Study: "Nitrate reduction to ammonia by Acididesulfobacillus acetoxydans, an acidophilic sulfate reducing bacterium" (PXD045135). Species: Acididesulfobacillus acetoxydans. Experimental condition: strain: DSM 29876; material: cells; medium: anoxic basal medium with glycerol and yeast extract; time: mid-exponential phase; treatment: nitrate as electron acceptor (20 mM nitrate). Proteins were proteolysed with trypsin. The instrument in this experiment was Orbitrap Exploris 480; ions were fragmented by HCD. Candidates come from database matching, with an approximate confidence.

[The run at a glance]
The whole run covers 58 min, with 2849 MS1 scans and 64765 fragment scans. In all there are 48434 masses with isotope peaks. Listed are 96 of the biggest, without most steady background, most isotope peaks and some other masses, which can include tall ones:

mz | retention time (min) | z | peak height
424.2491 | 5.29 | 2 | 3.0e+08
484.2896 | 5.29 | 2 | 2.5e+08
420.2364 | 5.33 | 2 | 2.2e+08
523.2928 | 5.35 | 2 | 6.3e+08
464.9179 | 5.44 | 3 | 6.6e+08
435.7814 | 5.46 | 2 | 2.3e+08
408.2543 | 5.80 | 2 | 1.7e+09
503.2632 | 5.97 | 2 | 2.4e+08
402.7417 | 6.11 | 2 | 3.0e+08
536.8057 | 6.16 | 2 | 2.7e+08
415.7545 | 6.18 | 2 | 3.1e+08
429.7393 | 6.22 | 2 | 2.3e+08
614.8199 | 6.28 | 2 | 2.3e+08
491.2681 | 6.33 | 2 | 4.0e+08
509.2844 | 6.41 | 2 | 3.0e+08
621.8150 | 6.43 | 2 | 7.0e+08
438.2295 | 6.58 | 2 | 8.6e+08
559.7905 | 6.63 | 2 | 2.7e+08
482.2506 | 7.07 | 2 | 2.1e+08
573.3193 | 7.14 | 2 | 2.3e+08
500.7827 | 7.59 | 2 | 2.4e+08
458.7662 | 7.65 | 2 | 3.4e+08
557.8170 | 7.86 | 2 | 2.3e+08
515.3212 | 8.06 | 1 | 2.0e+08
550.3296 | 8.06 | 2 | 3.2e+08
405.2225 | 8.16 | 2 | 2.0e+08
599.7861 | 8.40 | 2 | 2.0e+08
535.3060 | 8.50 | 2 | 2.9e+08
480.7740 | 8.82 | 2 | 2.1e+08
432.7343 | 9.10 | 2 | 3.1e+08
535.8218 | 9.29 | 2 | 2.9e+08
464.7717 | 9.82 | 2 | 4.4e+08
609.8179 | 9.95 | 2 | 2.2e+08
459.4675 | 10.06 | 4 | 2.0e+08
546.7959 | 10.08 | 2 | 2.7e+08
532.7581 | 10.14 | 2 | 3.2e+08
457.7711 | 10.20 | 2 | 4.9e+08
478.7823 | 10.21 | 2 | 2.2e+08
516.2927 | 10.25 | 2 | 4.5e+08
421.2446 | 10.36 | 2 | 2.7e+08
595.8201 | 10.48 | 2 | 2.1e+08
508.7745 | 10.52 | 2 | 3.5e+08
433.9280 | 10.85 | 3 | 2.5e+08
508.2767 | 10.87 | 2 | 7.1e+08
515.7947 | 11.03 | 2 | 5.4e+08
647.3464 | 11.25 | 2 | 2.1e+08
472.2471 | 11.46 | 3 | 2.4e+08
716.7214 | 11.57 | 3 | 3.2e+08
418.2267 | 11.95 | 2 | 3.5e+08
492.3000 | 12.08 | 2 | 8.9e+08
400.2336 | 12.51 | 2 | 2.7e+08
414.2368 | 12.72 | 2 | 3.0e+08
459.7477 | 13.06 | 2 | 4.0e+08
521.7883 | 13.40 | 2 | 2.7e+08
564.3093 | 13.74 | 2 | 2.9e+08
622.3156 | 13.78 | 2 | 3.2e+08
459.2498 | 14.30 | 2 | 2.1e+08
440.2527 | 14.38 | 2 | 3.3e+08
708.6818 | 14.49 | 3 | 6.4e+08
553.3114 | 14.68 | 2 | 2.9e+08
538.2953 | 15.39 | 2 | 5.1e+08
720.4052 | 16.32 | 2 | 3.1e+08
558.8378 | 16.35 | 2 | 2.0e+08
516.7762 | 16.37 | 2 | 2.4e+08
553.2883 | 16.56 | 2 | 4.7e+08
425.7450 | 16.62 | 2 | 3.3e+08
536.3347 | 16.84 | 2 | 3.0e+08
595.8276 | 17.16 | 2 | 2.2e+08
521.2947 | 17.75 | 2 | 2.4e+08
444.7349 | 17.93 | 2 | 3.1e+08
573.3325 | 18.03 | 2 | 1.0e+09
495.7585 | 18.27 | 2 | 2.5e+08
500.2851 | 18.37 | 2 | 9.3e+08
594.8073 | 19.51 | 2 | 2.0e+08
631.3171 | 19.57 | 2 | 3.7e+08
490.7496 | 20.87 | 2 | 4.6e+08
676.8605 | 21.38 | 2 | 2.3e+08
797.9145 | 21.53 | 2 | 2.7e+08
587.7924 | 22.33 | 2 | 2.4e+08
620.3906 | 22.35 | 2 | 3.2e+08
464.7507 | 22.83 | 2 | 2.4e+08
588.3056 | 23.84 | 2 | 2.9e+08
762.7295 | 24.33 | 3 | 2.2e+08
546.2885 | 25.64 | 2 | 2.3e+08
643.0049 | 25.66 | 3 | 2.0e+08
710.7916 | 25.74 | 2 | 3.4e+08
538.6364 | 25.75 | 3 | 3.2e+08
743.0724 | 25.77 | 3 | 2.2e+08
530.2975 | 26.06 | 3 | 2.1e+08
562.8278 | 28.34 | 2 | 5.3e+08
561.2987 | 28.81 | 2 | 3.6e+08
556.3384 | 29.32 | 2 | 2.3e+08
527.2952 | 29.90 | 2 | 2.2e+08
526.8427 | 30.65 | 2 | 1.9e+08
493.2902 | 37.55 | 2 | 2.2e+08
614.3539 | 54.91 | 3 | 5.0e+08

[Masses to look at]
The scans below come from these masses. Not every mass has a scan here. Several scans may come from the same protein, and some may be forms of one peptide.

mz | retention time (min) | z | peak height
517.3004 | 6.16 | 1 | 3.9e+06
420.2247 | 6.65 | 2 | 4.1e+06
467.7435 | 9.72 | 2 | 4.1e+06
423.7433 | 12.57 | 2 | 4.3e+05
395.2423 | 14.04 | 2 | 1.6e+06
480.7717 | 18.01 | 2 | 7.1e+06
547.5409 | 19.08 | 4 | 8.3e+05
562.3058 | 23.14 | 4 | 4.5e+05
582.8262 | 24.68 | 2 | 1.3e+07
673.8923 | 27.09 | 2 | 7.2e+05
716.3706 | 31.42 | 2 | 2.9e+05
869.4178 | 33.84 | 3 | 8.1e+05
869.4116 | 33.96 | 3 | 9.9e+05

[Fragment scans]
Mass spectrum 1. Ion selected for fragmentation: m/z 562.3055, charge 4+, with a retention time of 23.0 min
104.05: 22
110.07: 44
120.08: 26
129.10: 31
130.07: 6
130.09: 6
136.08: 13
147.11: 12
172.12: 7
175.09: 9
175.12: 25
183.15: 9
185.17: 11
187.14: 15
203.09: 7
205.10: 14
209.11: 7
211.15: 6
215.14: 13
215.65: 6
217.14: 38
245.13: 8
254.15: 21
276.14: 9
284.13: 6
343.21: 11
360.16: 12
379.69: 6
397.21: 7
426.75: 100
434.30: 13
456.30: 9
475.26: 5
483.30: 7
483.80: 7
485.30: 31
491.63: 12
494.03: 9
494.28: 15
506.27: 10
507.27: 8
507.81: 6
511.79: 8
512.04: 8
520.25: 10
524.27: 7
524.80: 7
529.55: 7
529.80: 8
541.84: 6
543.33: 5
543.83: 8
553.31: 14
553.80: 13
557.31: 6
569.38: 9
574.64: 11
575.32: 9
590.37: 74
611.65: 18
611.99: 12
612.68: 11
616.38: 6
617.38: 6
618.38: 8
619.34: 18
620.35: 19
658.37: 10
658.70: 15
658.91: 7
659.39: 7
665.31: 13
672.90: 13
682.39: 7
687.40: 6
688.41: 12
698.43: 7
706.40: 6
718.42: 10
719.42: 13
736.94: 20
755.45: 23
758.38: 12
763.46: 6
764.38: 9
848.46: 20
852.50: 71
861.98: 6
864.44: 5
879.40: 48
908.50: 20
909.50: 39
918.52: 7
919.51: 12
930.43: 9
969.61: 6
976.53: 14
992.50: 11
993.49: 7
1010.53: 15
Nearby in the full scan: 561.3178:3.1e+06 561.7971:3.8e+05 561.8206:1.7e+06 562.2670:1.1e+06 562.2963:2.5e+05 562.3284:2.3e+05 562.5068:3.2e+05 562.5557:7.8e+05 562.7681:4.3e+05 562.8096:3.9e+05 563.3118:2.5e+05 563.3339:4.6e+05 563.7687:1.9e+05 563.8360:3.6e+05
Match: MAAHLENYHPLPVTLEVRR (99%)
Peak annotations:
Imm-M	104.05
Imm-H	110.07
Imm-Y	136.08
a2	175.09
y1	175.12
b2	203.09
y3 2+	215.65
y8 2+	485.30
y16 4+	494.03
y16 4+ isotope	494.28
y17 4+	511.79
y17 4+ isotope	512.04
b5	524.27
y18 4+	529.55
y18 4+ isotope	529.80
y9 2+	541.84
y10 2+	590.37
y15 3+	612.68
y16 3+	658.37
y16 3+ isotope	658.70
y11 2+	658.91
y6-H2O	755.45
y14 2+	861.98
y15-H2O 2+	909.50
y15 2+	918.52
b8	930.43
y8	969.61
Looks chimeric with: MLDVNNFDR, charge 2, m/z 562.27; its peaks: b2 245.13, b3 360.16, y5 665.31, y6 764.38, y7 879.40

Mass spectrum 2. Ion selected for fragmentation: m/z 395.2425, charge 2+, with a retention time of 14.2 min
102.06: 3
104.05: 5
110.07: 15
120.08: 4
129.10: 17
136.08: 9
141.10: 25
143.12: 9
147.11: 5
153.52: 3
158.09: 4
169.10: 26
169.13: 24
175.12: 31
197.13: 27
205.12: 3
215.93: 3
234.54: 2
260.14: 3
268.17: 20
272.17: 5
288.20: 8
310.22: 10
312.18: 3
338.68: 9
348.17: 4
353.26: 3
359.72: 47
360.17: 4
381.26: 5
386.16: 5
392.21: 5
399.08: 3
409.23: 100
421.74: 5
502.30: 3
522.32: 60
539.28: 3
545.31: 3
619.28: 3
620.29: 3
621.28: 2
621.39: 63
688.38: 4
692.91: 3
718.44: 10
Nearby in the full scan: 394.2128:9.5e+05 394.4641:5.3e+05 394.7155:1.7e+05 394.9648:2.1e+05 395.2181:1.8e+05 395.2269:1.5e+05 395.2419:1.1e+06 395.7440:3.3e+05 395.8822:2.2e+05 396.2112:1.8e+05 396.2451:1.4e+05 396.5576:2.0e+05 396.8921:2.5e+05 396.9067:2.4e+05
Match: APVLPHR (99%)
Peak annotations:
Imm-H	110.07
a2	141.10
y1-NH3	158.09
b2	169.10
internal PV-CO	169.13
y1	175.12
internal PV	197.13
b3	268.17
internal PVL	310.22
y2	312.18
a4	353.26
y6 2+	359.72
b4	381.26
y3-NH3	392.21
y3	409.23
y4	522.32
y5	621.39
y6	718.44

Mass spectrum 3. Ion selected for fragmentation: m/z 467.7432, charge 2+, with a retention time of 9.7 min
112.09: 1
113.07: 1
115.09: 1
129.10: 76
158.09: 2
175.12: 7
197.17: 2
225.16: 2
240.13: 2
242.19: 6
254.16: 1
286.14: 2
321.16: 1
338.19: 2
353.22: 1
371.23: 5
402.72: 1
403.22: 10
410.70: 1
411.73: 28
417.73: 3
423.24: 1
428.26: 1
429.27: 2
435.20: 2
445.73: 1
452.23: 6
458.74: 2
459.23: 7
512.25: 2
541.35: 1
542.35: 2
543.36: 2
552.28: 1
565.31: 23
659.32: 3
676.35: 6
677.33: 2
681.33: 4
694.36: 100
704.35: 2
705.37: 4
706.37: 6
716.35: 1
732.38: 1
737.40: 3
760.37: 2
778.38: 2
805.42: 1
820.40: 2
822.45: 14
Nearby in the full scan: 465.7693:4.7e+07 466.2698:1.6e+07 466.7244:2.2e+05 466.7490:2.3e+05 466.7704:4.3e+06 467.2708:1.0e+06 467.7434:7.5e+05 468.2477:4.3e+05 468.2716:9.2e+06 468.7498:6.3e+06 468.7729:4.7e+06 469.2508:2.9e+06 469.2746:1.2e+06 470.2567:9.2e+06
Match: PREEFTR (80%); else other (20%)
Peak annotations:
Imm-R-NH3	112.09
y1-NH3	158.09
y1	175.12
b2	254.16
b5-H2O 2+	321.16
y6-NH3 2+	410.70
y3	423.24
precursor-H2O 2+	458.74
precursor-NH3 2+	459.23
b4	512.25
y4	552.28
b5	659.32
y5	681.33
b6	760.37
y6-NH3	820.40

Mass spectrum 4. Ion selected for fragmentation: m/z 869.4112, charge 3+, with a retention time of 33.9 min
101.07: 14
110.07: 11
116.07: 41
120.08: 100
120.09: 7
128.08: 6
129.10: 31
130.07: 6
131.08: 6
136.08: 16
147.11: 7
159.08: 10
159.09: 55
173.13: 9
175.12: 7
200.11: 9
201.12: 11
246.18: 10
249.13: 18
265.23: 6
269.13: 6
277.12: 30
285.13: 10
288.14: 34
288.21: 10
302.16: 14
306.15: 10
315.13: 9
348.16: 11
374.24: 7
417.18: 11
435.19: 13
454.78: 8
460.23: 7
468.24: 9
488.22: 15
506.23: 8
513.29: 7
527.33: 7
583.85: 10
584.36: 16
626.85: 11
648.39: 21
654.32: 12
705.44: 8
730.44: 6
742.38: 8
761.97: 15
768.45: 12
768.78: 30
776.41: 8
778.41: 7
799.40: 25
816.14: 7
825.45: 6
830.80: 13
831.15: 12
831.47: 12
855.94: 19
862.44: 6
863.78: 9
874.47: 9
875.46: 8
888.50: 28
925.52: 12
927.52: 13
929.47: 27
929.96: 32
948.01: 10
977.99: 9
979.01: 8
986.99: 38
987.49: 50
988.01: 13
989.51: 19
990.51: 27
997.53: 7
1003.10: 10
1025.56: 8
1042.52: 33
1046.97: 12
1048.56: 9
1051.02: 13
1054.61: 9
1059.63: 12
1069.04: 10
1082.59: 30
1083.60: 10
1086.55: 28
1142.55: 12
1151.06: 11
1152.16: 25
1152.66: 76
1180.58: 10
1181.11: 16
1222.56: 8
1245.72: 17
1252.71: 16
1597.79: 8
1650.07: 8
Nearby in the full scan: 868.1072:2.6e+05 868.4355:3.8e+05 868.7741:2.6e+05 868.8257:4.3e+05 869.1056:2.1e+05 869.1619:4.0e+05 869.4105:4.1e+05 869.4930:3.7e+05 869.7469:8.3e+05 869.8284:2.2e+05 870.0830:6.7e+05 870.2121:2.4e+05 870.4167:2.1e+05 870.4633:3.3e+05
Match: GTFEAQDFIDDDGIGHGPFNVQVK (99%)
Peak annotations:
Imm-Q	101.07
Imm-H	110.07
Imm-F	120.08
y1-H2O	129.10
a2	131.08
y1	147.11
b2	159.08
y2	246.18
b3-H2O	288.14
internal GPF	302.16
b3	306.15
internal AQD	315.13
y3	374.24
b4-H2O	417.18
b4	435.19
b5-H2O	488.22
b5	506.23
y9 2+	513.29
y12 2+	626.85
y15 2+	799.40
y7	831.47
y16 2+	855.94
y8	888.50
y17 2+	929.47
y18-H2O 2+	977.99
y18 2+	986.99
y18 2+ isotope	987.49
y9	1025.56
y19-NH3 2+	1042.52
y19 2+	1051.02
y10	1082.59
y20 2+	1086.55
y21-NH3 2+	1142.55
y21 2+	1151.06
y12	1252.71
y15	1597.79

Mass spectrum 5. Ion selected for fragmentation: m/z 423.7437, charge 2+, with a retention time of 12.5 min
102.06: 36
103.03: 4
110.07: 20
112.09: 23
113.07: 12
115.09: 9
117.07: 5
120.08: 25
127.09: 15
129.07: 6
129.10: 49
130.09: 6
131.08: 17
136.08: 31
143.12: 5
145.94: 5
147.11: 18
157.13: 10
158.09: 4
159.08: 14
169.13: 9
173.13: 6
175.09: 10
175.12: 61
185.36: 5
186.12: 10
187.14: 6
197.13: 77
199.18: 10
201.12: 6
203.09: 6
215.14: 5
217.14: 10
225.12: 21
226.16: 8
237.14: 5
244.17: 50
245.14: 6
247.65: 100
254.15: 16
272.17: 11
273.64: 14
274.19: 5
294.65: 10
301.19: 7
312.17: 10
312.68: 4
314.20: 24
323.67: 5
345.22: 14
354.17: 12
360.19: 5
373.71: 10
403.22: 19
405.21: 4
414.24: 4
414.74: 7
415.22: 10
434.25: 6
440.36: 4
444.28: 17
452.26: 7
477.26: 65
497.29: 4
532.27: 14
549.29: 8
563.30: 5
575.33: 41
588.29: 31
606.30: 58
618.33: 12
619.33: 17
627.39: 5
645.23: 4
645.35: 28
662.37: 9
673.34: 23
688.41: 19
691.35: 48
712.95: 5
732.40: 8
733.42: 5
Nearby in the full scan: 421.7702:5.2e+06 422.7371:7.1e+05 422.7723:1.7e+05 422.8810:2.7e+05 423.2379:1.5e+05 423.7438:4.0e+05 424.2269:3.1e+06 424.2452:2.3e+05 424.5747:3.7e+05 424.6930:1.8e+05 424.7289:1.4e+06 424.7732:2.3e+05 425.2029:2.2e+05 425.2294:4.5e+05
Match: GTLMVTPK (99%)
Peak annotations:
y1-H2O	129.10
y1-NH3	130.09
a2	131.08
y1	147.11
b2	159.08
y2-H2O	226.16
y2	244.17
b3-H2O	254.15
y3	345.22
precursor-H2O 2+	414.74
y4	444.28
y5	575.33
y6	688.41

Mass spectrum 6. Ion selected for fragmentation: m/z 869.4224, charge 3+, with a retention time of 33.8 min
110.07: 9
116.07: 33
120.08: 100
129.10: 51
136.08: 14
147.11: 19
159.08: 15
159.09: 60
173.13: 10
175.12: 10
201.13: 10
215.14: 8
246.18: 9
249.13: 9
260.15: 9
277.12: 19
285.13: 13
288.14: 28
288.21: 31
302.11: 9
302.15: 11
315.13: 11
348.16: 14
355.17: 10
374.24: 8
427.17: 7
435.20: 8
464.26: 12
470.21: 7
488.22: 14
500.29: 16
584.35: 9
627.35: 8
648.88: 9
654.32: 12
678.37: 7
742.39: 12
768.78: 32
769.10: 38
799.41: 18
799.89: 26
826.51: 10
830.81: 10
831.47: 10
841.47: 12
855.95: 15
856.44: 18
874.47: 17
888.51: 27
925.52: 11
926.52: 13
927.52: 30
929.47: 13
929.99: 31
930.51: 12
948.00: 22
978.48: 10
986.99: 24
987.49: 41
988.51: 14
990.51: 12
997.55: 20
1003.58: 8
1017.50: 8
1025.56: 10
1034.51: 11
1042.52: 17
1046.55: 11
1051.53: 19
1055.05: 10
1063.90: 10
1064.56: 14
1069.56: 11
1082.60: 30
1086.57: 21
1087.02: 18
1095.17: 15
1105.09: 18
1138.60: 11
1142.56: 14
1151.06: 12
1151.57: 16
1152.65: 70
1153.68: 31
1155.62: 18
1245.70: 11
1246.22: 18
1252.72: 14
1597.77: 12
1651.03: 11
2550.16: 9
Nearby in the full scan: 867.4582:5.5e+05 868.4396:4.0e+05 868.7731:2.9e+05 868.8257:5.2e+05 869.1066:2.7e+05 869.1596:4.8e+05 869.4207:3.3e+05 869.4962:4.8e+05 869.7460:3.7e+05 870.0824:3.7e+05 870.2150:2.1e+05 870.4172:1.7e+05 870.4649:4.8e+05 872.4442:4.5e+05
Same precursor as scan 4 and at about the same time. Shared peaks include scan 4's y9, y10, y15, y15 2+, y16 2+, y17 2+, y18 2+ and y21 2+.
Match: GTFEAQDFIDDDGIGHGPFNVQVK (90%)
Peak annotations:
Imm-H	110.07
Imm-F	120.08
y1-H2O	129.10
y1	147.11
b2	159.08
y2	246.18
b3-H2O	288.14
internal GPF	302.15
internal AQD	315.13
internal FEA	348.16
y3	374.24
b4	435.20
b5-H2O	488.22
y15 2+	799.41
y7	831.47
y16 2+	855.95
y8	888.51
y17 2+	929.47
y18-NH3 2+	978.48
y18 2+	986.99
y18 2+ isotope	987.49
y9	1025.56
y10	1082.60
y21-NH3 2+	1142.56
y21 2+	1151.06
y15	1597.77

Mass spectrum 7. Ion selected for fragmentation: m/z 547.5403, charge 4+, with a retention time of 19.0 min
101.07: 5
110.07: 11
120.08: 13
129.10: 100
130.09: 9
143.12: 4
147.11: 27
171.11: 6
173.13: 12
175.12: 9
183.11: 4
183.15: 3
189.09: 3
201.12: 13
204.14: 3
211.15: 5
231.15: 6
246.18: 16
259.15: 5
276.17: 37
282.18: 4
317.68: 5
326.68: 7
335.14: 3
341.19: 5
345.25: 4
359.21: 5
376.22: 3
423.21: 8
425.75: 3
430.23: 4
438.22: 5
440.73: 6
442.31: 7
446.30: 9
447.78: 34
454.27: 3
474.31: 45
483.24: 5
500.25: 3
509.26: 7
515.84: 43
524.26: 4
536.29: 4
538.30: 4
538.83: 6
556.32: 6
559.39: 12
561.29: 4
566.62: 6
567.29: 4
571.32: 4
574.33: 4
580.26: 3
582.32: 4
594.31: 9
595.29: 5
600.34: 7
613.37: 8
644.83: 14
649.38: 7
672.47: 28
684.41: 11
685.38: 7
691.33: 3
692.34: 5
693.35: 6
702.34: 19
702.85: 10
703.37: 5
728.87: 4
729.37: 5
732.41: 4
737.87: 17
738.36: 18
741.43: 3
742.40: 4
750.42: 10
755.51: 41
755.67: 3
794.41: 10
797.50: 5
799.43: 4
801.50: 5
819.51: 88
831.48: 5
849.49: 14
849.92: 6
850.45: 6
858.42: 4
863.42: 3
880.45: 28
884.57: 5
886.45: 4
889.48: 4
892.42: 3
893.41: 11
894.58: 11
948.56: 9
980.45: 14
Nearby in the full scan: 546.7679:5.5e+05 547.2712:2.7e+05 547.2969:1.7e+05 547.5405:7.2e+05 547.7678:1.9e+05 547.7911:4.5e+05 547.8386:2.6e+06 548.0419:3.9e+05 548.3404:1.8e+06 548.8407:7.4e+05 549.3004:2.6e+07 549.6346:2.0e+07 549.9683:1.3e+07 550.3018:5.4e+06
Match: IGTSIQLADTGIHPGSGVGNHR (99%)
Peak annotations:
Imm-Q	101.07
Imm-H	110.07
a2	143.12
b2	171.11
y1	175.12
b4-H2O	341.19
y13 3+	430.23
y9 2+	440.73
b5-H2O	454.27
y4	483.24
y10-H2O 2+	500.25
y10 2+	509.26
y5	582.32
y12 2+	594.31
b6	600.34
y13 2+	644.83
y14-H2O 2+	693.35
y14 2+	702.34
y15-H2O 2+	728.87
y15-NH3 2+	729.37
y15 2+	737.87
y16 2+	794.41
y17-NH3 2+	849.92
y17 2+	858.42
y9-NH3	863.42
y9	880.45
Looks chimeric with: FKM[Oxidation]LLTVVK, charge 2, m/z 547.84; its peaks: y1 147.11, y2 246.18, b2 276.17, y3 345.25, b3 423.21, y4 446.30, b4 536.29, y5 559.39, b5 649.38, y6 672.47, b6 750.42, y7 819.51, b7 849.49, b8 948.56

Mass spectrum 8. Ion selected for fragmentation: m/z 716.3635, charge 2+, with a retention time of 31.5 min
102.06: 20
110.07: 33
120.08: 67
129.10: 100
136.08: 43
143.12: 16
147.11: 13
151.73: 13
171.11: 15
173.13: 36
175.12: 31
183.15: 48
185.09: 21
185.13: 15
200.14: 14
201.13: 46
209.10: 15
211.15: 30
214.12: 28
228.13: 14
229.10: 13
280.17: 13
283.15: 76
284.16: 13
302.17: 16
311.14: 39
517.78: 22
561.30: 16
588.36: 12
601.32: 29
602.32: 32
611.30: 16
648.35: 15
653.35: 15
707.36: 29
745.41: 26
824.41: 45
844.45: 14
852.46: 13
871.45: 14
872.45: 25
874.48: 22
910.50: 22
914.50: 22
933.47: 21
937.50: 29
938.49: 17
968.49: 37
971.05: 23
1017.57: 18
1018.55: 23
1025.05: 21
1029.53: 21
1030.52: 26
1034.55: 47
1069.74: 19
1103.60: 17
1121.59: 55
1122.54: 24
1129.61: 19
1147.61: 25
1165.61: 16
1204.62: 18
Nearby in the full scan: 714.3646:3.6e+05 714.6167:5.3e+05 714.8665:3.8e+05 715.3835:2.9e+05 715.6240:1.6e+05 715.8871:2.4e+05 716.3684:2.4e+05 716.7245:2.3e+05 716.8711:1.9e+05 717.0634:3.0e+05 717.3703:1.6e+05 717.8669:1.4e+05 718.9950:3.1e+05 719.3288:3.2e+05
Match: FYSPLNVDTFTK (99%)
Peak annotations:
Imm-F	120.08
y1-H2O	129.10
Imm-Y	136.08
y1	147.11
a2	283.15
b2	311.14
y9 2+	517.78
y10 2+	561.30
y5	611.30
precursor-H2O 2+	707.36
y7	824.41
y8	937.50
y9	1034.55
y10	1121.59

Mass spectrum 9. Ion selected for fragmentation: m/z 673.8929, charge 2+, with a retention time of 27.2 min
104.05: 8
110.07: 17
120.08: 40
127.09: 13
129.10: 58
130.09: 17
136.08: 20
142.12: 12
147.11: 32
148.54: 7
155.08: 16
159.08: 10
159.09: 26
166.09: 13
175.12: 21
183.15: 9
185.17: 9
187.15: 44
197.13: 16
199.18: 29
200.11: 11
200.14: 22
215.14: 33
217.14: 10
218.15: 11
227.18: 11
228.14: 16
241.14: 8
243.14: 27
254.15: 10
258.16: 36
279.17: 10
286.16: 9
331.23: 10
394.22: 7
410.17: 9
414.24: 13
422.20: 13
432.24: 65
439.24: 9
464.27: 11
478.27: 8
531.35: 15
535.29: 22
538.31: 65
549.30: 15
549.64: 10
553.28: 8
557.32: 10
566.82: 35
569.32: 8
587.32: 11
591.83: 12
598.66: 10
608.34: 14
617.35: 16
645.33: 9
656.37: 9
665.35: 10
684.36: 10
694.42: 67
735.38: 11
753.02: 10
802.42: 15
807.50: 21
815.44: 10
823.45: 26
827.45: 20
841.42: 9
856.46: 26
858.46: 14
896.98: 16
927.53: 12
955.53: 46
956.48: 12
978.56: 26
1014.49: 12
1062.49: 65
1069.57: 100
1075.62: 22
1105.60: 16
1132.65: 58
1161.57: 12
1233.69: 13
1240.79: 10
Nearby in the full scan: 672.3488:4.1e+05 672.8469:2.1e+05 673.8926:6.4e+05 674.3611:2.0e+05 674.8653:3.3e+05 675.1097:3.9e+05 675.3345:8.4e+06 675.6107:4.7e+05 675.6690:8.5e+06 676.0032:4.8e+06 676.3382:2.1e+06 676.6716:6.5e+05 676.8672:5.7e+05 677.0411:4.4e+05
Match: ITGPGNIYVTLAK (99%)
Peak annotations:
y1-H2O	129.10
y1-NH3	130.09
Imm-Y	136.08
y1	147.11
a2	187.15
b2-H2O	197.13
y2-H2O	200.14
b2	215.14
y2	218.15
b3-H2O	254.15
y3	331.23
y5	531.35
y10 2+	538.31
y11 2+	566.82
y12-H2O 2+	608.34
y12 2+	617.35
y6	694.42
y7	807.50
y9	978.56
y10	1075.62
y11	1132.65
y12	1233.69

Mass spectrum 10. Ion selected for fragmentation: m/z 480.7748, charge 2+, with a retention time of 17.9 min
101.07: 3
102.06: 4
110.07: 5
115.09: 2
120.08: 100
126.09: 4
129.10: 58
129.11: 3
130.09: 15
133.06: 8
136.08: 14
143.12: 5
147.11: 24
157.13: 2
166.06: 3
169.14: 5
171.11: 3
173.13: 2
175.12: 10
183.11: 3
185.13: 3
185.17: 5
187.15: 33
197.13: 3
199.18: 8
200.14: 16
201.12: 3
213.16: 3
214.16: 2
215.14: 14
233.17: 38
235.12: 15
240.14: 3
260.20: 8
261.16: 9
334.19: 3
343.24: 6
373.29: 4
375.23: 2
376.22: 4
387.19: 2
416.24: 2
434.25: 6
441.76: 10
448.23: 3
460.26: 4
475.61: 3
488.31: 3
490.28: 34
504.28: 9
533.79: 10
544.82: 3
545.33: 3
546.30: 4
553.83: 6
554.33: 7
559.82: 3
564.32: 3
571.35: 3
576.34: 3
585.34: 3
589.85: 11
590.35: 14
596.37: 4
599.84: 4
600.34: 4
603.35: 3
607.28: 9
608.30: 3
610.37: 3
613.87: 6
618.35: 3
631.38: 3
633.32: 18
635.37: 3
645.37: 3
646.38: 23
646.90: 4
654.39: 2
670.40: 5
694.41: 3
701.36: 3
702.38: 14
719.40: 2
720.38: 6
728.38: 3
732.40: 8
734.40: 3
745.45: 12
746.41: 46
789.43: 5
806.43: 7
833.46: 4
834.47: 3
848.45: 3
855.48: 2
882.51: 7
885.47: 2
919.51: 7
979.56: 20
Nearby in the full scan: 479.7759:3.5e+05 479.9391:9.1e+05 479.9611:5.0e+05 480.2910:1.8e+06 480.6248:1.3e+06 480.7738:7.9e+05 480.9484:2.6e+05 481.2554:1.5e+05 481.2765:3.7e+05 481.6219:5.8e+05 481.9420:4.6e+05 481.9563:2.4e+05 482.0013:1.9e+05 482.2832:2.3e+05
Match: TLLEETVR (98%)
Peak annotations:
Imm-E	102.06
Imm-R	129.11
y1	175.12
a2	187.15
b2-H2O	197.13
b2	215.14
y3	375.23
y4	504.28
y5	633.32
y6	746.41
Looks chimeric with: VKGAYLSETLSAAK, charge 3, m/z 479.94; its peaks: y1 147.11, y4 376.22, y6 590.35, y8 806.43, b8 848.45, y9 919.51

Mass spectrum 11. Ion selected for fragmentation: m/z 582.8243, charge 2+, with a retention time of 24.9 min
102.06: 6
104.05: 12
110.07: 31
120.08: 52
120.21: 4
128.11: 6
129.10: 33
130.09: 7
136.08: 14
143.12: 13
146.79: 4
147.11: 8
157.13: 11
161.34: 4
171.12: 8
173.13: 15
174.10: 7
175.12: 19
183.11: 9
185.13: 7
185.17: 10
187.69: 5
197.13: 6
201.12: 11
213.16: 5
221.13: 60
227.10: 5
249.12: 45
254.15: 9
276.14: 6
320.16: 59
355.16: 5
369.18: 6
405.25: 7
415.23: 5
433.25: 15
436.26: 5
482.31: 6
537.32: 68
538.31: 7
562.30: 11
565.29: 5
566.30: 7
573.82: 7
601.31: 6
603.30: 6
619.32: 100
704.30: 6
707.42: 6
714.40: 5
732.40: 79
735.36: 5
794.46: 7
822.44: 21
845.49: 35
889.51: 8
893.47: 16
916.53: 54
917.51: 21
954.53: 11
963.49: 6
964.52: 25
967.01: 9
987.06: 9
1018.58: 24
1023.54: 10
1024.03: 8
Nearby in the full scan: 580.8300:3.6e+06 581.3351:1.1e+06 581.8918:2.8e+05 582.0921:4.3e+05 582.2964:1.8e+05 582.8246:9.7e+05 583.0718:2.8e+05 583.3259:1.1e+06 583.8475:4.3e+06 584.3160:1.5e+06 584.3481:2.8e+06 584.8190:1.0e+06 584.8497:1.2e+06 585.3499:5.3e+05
Match: TFALLGSTQAR (99%)
Peak annotations:
Imm-F	120.08
internal LG-CO	143.12
internal AL-CO	157.13
internal LG	171.12
y1	175.12
internal AL	185.13
a2	221.13
b2	249.12
b3	320.16
a4	405.25
b4-H2O	415.23
b4	433.25
y5	562.30
precursor-H2O 2+	573.82
y6-H2O	601.31
y6	619.32
y7	732.40
y8	845.49
y9	916.53

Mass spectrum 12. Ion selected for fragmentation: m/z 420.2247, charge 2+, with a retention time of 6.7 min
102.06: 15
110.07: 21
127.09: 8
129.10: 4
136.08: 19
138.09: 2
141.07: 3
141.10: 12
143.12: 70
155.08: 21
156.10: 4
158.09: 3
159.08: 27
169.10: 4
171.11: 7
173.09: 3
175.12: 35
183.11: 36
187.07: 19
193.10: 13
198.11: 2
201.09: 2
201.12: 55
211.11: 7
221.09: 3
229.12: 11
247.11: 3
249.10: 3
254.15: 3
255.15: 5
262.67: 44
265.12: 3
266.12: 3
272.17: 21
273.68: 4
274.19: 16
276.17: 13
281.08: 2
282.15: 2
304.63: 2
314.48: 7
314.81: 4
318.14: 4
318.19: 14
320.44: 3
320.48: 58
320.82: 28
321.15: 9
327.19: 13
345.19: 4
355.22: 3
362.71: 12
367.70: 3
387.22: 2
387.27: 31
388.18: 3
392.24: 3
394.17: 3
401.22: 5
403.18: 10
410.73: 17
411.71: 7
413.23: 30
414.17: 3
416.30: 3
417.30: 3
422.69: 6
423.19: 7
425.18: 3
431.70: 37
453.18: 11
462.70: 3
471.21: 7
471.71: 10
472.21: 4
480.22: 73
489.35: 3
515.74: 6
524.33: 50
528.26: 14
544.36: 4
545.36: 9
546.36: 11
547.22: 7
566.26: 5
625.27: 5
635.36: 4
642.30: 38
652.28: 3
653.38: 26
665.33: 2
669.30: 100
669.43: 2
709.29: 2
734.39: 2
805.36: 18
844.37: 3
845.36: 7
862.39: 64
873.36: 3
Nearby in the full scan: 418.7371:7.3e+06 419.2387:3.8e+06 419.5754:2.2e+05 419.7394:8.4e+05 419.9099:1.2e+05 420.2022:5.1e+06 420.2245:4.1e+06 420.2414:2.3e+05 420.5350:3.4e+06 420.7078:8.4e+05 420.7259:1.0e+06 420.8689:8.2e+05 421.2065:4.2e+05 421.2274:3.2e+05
Match: DAEHIVR (99%)
Peak annotations:
Imm-E	102.06
Imm-H	110.07
y1-NH3	158.09
a2	159.08
y1	175.12
b2	187.07
y4 2+	262.67
y2	274.19
y5-H2O 2+	318.19
y5 2+	327.19
y6 2+	362.71
y3	387.27
precursor-NH3 2+	411.71
a4	425.18
b4	453.18
y4	524.33
b5	566.26
y5-H2O	635.36
y5	653.38
b6	665.33

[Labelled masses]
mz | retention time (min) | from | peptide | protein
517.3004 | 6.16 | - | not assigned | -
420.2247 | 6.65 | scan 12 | DAEHIVR | hisD
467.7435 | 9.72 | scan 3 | PREEFTR (uncertain) | Uncharacterized protein (A0A8S0XD71), if the peptide is right
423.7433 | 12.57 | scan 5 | GTLMVTPK | gpr
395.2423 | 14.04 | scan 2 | APVLPHR | Hydantoin utilization protein B (A0A8S0W7J1)
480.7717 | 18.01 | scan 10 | TLLEETVR | hisD
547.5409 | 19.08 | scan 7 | IGTSIQLADTGIHPGSGVGNHR | gpr
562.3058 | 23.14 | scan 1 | MAAHLENYHPLPVTLEVRR | Uncharacterized protein (A0A8S0XD71)
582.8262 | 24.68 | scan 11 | TFALLGSTQAR | Hydantoin utilization protein B (A0A8S0W7J1)
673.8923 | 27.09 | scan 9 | ITGPGNIYVTLAK | hisD
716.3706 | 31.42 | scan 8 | FYSPLNVDTFTK | hisD
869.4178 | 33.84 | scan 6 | GTFEAQDFIDDDGIGHGPFNVQVK | Hydantoin utilization protein B (A0A8S0W7J1)
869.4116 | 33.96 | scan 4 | GTFEAQDFIDDDGIGHGPFNVQVK | Hydantoin utilization protein B (A0A8S0W7J1)

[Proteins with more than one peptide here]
- Scans 2, 4, 6 and 11: 3 peptides of Hydantoin utilization protein B (DEACI_1482, A0A8S0W7J1). These scans cover residues 241-264, 357-363 and 567-577 of its 591 residues.
- Scans 5 and 7: 2 peptides of Germination protease (gpr, A0A8S0X6Q4). These scans cover residues 196-217 and 286-293 of its 328 residues.
- Scans 8, 9, 10 and 12: 4 peptides of Histidinol dehydrogenase (hisD, A0A8S0X6C4). These scans cover residues 205-217, 272-279, 374-385 and 400-406 of its 463 residues.